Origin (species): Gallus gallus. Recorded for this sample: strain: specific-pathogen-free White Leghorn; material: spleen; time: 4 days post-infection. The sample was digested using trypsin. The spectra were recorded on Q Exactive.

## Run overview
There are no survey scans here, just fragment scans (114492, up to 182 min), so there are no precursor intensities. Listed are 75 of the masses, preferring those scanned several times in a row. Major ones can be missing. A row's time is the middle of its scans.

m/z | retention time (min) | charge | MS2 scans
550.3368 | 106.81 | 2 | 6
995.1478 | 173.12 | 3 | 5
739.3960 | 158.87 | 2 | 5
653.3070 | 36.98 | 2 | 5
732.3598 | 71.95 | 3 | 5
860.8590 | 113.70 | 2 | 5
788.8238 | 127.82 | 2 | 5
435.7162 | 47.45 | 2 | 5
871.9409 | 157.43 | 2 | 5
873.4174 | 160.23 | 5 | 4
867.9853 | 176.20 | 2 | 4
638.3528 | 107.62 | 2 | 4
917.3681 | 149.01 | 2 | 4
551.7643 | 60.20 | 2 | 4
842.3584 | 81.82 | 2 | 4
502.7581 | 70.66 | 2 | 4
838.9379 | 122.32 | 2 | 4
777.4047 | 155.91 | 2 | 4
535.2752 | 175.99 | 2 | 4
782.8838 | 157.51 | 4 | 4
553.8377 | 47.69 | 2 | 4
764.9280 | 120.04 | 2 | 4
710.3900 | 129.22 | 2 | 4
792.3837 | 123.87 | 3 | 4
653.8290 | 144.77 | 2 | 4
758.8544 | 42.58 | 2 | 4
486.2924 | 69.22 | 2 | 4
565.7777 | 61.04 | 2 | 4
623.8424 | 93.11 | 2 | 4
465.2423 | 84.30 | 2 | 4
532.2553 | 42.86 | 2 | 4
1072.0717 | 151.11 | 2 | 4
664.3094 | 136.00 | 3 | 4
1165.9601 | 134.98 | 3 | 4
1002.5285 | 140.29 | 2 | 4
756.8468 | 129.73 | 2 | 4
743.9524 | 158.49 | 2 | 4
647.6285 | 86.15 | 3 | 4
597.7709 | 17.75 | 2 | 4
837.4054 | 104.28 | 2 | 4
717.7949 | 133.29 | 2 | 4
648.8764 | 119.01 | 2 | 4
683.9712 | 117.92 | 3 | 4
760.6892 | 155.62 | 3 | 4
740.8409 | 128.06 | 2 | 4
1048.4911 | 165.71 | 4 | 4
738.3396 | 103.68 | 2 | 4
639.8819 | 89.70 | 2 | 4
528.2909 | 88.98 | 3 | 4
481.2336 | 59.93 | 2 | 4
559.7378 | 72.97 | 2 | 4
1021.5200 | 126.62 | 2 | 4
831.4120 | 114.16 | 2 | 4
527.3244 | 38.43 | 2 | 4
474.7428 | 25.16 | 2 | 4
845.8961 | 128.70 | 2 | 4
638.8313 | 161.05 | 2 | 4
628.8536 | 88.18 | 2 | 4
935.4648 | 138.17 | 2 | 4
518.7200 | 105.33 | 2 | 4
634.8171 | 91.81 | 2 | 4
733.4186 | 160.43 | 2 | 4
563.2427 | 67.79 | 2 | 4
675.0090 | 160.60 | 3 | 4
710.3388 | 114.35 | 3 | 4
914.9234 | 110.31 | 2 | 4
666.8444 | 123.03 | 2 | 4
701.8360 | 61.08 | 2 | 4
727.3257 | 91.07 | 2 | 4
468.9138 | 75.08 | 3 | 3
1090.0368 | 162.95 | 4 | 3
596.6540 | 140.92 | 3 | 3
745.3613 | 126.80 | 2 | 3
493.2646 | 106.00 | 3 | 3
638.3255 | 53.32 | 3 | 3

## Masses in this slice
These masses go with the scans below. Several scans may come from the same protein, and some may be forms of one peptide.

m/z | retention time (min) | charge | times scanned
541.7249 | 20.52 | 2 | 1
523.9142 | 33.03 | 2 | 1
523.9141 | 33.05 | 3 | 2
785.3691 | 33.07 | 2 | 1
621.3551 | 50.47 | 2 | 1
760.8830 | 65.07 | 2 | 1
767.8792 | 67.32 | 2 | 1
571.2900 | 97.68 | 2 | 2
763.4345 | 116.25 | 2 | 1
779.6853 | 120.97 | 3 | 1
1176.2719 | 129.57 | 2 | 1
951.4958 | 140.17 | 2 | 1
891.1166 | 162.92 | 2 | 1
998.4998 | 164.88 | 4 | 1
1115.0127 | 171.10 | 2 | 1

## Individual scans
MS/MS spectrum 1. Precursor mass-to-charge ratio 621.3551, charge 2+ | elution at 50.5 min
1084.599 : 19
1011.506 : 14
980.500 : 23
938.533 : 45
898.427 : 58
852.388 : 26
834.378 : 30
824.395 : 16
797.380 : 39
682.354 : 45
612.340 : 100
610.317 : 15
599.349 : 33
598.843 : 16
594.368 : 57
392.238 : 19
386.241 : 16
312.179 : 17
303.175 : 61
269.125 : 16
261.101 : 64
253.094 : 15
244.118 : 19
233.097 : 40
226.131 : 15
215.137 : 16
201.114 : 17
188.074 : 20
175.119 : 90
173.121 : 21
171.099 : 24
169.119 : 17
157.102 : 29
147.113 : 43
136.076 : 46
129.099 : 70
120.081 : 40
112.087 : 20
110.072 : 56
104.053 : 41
Labelled peaks: 175.12 = y1; 303.18 = y2; 1084.60 = y9; 599.35 = b5; 938.53 = b8; 612.34 = p-NH3++; 112.09 = imm R-NH3
Best hit: RVEITPLEQR via the M+1 peak - 0.70

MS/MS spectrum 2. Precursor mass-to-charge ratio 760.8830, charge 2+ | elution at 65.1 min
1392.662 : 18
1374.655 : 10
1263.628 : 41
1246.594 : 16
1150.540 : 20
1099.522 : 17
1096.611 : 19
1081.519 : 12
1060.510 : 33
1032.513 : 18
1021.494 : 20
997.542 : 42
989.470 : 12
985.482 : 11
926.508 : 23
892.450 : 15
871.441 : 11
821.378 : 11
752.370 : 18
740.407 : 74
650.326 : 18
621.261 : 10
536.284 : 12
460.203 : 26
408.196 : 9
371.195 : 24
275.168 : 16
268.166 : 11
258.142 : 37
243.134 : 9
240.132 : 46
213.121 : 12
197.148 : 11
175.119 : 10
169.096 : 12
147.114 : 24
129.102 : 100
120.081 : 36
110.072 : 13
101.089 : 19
Labelled peaks: 147.11 = y1; 275.17 = y2; 536.28 = y4; 650.33 = y5; 892.45 = y7; 1021.49 = y8; 1150.54 = y9; 1263.63 = y10; 1392.66 = y11; 258.14 = b2; 871.44 = b7; 985.48 = b8; 1099.52 = b9; 1246.59 = b10; 1374.66 = b11; 129.10 = y1-H2O; 240.13 = b2-H2O; 1081.52 = b9-H2O; 752.37 = p-NH3++; 243.13 = int. EL; 120.08 = imm F
Best hit: KELEEELNNFQK - 0.99
Probably mixed in: AANPAVASVPGSPGLGR (2+), giving 175.12 = y1; 740.41 = y8; 926.51 = y10; 997.54 = y11; 1096.61 = y12

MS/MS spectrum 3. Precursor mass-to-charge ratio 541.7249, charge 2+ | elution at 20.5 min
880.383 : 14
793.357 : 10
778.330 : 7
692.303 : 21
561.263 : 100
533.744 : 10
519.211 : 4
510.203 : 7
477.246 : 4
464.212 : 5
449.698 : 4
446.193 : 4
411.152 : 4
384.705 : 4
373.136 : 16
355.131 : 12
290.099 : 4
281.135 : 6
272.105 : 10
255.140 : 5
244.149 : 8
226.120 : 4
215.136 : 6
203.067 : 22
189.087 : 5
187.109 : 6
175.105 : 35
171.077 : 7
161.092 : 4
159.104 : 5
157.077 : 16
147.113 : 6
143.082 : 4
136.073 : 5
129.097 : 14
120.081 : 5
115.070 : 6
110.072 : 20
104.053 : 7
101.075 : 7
Labelled peaks: 464.21 = y4; 561.26 = y5; 281.14 = y5++; 692.30 = y6; 793.36 = y7; 880.38 = y8; 203.07 = b2; 290.10 = b3; 373.14 = b4-H2O; 161.09 = int. ST-CO; 171.08 = int. ST-H2O; 189.09 = int. ST; 104.05 = imm M
Best hit: SDSTMPSSDR - 0.99

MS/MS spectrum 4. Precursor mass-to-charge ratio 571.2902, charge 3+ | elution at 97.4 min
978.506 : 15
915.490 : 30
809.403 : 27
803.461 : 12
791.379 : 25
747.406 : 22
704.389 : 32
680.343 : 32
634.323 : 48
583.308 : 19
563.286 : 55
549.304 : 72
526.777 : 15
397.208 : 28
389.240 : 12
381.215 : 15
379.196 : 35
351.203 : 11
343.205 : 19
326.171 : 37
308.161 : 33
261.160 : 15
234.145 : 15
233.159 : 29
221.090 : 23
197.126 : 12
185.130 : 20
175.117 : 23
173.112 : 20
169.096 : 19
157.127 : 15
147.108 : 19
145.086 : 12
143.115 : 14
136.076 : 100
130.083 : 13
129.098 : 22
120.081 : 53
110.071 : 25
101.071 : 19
Labelled peaks: 101.07 = imm Q; 120.08 = imm F
Best hit: ISVPSSSM[+15.9949]FLQVSNIS - 0.15; NHTM[+15.9949]LRVSPATPTDR - 0.10
Probably mixed in: YGIQMPAFSK (2+), giving 221.09 = b2; 234.15 = y2; 381.22 = y3; 549.30 = y5; 680.34 = y6; 978.51 = y9

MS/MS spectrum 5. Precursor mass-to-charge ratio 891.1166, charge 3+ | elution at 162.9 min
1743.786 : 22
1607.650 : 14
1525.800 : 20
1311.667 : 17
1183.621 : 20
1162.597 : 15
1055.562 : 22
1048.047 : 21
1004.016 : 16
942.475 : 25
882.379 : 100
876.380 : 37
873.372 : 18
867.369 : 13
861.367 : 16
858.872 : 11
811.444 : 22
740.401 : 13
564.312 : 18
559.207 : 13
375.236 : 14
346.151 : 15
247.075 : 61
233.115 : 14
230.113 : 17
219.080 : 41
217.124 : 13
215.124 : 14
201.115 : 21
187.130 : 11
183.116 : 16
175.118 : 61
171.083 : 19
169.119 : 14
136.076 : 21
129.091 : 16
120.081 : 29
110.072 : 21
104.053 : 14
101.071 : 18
Labelled peaks: 175.12 = y1; 375.24 = y3; 740.40 = y6; 811.44 = y7; 942.48 = y8; 1055.56 = y9; 1183.62 = y10; 1311.67 = y11; 1525.80 = y13; 1048.05 = y18++; 1162.60 = y20++; 247.08 = b2; 1004.02 = y17-NH3++; 219.08 = a2; 230.11 = int. TQ; 101.07 = imm Q; 104.05 = imm M; 110.07 = imm H
Best hit: DMVTQAQQEITLQQIMAHLDSIR via the M+2 peak - 0.98

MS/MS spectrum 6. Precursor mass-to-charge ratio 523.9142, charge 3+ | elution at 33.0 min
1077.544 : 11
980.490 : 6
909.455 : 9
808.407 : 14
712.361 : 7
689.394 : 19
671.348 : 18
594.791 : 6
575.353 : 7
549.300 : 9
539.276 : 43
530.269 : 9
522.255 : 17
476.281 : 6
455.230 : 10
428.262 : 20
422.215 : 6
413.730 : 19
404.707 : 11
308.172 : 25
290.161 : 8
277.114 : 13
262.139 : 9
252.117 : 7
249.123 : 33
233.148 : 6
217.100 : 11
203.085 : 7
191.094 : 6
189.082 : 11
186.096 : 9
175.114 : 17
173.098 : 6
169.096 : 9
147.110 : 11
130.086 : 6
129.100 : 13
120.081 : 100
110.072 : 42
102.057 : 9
Labelled peaks: 428.26 = y4; 671.35 = y6; 808.41 = y7; 404.71 = y7++; 909.46 = y8; 455.23 = y8++; 980.49 = y9; 1077.54 = y10; 539.28 = y10++; 530.27 = y10-H2O++; 594.79 = y11-H2O++; 249.12 = a2; 169.10 = int. PA; 110.07 = imm H; 120.08 = imm F
Best hit: FESEPATHNEPGVR - 0.99

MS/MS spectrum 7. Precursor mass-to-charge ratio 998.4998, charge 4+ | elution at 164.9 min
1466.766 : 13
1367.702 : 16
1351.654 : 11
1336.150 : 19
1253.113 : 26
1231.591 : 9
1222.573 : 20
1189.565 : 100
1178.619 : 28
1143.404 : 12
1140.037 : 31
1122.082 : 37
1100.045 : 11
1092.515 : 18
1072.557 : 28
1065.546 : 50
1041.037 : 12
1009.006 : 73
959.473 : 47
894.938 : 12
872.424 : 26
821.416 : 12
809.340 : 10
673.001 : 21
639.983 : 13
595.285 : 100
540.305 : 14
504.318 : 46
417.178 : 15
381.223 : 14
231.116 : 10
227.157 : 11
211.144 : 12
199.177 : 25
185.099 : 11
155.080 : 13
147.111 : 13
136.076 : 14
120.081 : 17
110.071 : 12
Labelled peaks: 147.11 = y1; 381.22 = y3; 872.42 = y8; 1092.52 = y10; 1189.57 = y11; 595.29 = y11++; 1072.56 = b20++; 1122.08 = b21++; 1178.62 = b22++; 1253.11 = b23++; 1336.15 = b25-H2O++; 199.18 = a2; 155.08 = int. PG; 211.14 = int. IP; 540.31 = int. PLLTD; 110.07 = imm H; 120.08 = imm F; 136.08 = imm Y
Best hit: IIPLLTDPASHGLSSEHVFEVIC[+45.9877]PSIPGYGFSEAPHK - 0.90

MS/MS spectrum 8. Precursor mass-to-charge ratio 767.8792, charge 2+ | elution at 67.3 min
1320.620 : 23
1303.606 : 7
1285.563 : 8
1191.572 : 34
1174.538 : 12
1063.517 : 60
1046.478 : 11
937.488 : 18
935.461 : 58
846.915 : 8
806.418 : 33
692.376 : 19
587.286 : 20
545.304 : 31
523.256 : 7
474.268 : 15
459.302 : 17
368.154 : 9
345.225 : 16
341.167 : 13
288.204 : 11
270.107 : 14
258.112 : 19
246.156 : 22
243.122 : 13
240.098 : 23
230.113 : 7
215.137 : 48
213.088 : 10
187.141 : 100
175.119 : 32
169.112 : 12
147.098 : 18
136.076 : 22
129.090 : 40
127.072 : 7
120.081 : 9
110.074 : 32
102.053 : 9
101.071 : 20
Labelled peaks: 175.12 = y1; 246.16 = y2; 345.23 = y3; 474.27 = y4; 545.30 = y5; 692.38 = y6; 806.42 = y7; 935.46 = y8; 1063.52 = y9; 1191.57 = y10; 1320.62 = y11; 215.14 = b2; 523.26 = y9-H2O++; 587.29 = y10-H2O++; 187.14 = a2; 101.07 = imm Q; 120.08 = imm F
Best hit: TLEQQENFAEVAR - 0.99

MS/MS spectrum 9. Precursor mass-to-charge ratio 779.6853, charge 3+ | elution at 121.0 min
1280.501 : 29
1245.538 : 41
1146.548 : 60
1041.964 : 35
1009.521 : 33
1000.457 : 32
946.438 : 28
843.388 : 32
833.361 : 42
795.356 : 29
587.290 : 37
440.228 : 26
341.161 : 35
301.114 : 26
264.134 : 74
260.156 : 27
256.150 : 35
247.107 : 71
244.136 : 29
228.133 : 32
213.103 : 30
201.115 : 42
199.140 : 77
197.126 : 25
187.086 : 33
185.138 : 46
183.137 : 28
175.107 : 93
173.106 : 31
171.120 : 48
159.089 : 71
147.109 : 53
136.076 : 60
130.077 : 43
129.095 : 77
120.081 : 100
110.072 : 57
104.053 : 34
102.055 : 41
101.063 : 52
Labelled peaks: 197.13 = y3++; 1280.50 = y10; 795.36 = y13-NH3++; 264.13 = a2; 341.16 = int. PWG; 440.23 = int. PWGV; 102.06 = imm E; 110.07 = imm H; 120.08 = imm F; 136.08 = imm Y; 159.09 = imm W
Best hit: QYPWGVVQVENENHC[+45.9877]DFVK - 0.60

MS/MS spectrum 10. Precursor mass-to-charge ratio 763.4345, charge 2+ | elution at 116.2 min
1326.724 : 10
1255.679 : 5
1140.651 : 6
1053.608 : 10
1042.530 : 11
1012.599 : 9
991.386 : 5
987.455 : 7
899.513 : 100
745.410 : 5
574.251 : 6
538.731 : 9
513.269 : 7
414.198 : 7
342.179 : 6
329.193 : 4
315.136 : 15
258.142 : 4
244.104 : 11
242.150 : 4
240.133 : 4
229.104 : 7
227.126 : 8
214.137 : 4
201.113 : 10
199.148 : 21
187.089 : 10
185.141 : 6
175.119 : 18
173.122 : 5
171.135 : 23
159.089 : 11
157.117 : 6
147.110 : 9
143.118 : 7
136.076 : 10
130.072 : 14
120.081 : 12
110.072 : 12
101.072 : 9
Labelled peaks: none made
Best hit: no reliable match
Some peaks fit a peptide that may have been co-isolated: VVADQIPMLVQGVR (2+), giving 175.12 = y1; 513.27 = b5; 899.51 = y8; 1012.60 = y9; 1140.65 = y10; 1255.68 = y11; 1326.72 = y12

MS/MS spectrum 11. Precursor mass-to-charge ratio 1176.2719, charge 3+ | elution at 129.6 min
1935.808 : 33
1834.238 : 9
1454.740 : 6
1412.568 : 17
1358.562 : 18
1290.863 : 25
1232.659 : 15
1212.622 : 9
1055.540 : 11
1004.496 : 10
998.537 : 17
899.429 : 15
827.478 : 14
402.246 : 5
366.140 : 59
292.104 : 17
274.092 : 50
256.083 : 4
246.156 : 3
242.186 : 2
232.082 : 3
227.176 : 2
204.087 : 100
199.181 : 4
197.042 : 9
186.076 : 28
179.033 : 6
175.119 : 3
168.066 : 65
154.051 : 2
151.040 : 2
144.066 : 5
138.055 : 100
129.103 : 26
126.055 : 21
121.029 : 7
Labelled peaks: none made
Best hit: no peptide assigned

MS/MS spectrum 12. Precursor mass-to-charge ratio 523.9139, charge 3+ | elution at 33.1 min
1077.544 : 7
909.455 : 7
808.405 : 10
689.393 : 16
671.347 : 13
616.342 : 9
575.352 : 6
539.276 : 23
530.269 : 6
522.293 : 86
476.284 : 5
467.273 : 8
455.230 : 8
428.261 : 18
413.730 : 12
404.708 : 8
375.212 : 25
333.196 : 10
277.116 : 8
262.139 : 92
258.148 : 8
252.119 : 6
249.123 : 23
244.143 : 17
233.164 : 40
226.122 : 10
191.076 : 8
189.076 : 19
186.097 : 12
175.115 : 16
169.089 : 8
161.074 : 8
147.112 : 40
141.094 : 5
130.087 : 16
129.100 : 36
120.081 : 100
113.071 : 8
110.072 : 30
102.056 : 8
The same precursor as scan 6 and at about the same time. The peaks in common include scan 6's y4, y6, y7, y7++, y8, y8++, y10 and y10++.
Labelled peaks: 428.26 = y4; 671.35 = y6; 808.41 = y7; 404.71 = y7++; 909.46 = y8; 455.23 = y8++; 1077.54 = y10; 539.28 = y10++; 277.12 = b2; 530.27 = y10-H2O++; 249.12 = a2; 102.06 = imm E; 110.07 = imm H; 120.08 = imm F
Best hit: FESEPATHNEPGVR - 0.99

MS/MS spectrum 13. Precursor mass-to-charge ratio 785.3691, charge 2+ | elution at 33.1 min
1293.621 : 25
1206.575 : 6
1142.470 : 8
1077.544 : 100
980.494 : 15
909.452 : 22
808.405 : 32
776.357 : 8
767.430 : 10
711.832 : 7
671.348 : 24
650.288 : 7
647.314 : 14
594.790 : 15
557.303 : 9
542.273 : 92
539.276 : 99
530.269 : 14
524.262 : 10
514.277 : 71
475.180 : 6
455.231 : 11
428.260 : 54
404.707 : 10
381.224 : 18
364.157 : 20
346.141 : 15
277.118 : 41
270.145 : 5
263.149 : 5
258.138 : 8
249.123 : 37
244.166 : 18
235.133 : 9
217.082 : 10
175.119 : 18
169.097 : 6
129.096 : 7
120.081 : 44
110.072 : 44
The same neutral mass as scan 6, at another charge and at about the same time. Recurring here: scan 6's y6, y7, y7++, y8, y8++, y9, y10 and y10++.
Labelled peaks: 175.12 = y1; 428.26 = y4; 557.30 = y5; 671.35 = y6; 808.41 = y7; 404.71 = y7++; 909.45 = y8; 455.23 = y8++; 980.49 = y9; 1077.54 = y10; 539.28 = y10++; 1206.58 = y11; 1293.62 = y12; 647.31 = y12++; 711.83 = y13++; 277.12 = b2; 1142.47 = b10; 530.27 = y10-H2O++; 594.79 = y11-H2O++; 346.14 = b3-H2O; 475.18 = b4-H2O; 249.12 = a2; 776.36 = p-H2O++; 169.10 = int. PA; 217.08 = int. ES; 270.15 = int. PAT; 650.29 = int. PATHNE; 110.07 = imm H; 120.08 = imm F
Best hit: FESEPATHNEPGVR - 0.99

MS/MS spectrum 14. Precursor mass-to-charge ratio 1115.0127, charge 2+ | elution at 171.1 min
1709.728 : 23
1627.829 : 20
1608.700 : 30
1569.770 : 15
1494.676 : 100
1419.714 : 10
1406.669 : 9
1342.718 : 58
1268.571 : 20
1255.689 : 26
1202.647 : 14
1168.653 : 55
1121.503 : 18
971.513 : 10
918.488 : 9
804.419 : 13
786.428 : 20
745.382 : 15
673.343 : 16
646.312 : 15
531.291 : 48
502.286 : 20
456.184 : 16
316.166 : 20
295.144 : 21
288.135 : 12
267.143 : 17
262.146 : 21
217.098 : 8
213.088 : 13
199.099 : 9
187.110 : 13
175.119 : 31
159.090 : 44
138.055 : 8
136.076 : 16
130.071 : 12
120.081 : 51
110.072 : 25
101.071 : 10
Labelled peaks: 175.12 = y1; 531.29 = y5; 646.31 = y6; 745.38 = y7; 1121.50 = y10; 1268.57 = y11; 1494.68 = y13; 1608.70 = y14; 1709.73 = y15; 217.10 = b2-H2O; 316.17 = b3-H2O; 288.14 = int. WT; 120.08 = imm F; 159.09 = imm W
Best hit: FSVWTNPEFC[+45.9877]NLVDGGLER - 0.99

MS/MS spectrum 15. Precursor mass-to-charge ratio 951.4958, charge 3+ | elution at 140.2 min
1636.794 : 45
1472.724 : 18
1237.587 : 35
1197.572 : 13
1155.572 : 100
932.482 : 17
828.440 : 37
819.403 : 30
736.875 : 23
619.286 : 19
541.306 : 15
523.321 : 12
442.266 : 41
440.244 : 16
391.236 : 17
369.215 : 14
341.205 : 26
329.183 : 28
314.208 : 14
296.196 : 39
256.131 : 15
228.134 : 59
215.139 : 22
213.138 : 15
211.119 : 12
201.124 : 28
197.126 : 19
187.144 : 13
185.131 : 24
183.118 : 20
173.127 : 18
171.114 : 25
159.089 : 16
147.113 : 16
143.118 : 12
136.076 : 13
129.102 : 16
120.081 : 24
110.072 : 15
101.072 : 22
Labelled peaks: 147.11 = y1; 828.44 = y7; 1636.79 = y14; 1155.57 = y21++; 215.14 = b2; 314.21 = b3; 442.27 = b4; 129.10 = y1-H2O; 329.18 = y3-NH3; 197.13 = b2-H2O; 296.20 = b3-H2O; 523.32 = b5-H2O; 187.14 = a2; 143.12 = int. GI-CO; 171.11 = int. GI; 185.13 = int. IA; 201.12 = int. TV; 228.13 = int. VQ; 256.13 = int. PTG; 369.22 = int. PTGI; 101.07 = imm Q; 110.07 = imm H; 120.08 = imm F
Best hit: LTVQVPTGIASFPNEVMHTPQAWAQK via the M+2 peak - 0.90

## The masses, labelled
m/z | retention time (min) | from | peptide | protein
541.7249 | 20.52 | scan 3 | SDSTMPSSDR | ANK2
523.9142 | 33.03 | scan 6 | FESEPATHNEPGVR | SEPTIN11
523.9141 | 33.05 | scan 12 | FESEPATHNEPGVR | SEPTIN11
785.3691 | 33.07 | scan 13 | FESEPATHNEPGVR | SEPTIN11
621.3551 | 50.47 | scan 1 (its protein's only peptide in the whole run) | RVEITPLEQR via the M+1 peak (uncertain) | CCDC90B, if the peptide is right (rests on one peptide)
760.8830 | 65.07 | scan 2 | KELEEELNNFQK | SEPTIN11
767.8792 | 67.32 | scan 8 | TLEQQENFAEVAR | ANK2
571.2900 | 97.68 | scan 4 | ISVPSSSM[+15.9949]FLQVSNIS (only a guess) | -
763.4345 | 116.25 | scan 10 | unknown | -
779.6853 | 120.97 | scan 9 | QYPWGVVQVENENHC[+45.9877]DFVK (uncertain) | SEPTIN11, if the peptide is right
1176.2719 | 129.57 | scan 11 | unknown | -
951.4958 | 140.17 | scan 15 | LTVQVPTGIASFPNEVMHTPQAWAQK via the M+2 peak | EPHX1
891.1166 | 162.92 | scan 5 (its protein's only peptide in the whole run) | DMVTQAQQEITLQQIMAHLDSIR via the M+2 peak | CCDC90B (rests on one peptide)
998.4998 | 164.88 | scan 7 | IIPLLTDPASHGLSSEHVFEVIC[+45.9877]PSIPGYGFSEAPHK | EPHX1
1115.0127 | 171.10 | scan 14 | FSVWTNPEFC[+45.9877]NLVDGGLER | EPHX1

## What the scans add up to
- Scans 2, 6, 12 and 13: 2 peptides of Septin 11 (SEPTIN11, A0A8V0XBE4). These scans cover residues 66-79 and 386-397 of its 512 residues. Scan 9 may belong here too.
- Scans 3 and 8: 2 peptides of Ankyrin 2 (ANK2, A0A8V0XFH2). These scans cover residues 895-904 and 1369-1381 of its 3830 residues.
- Scans 7, 14 and 15: 3 peptides of microsomal epoxide hydrolase (EPHX1, A0A8V0Z0Q9). These scans cover residues 207-243, 378-396 and 439-464 of its 512 residues.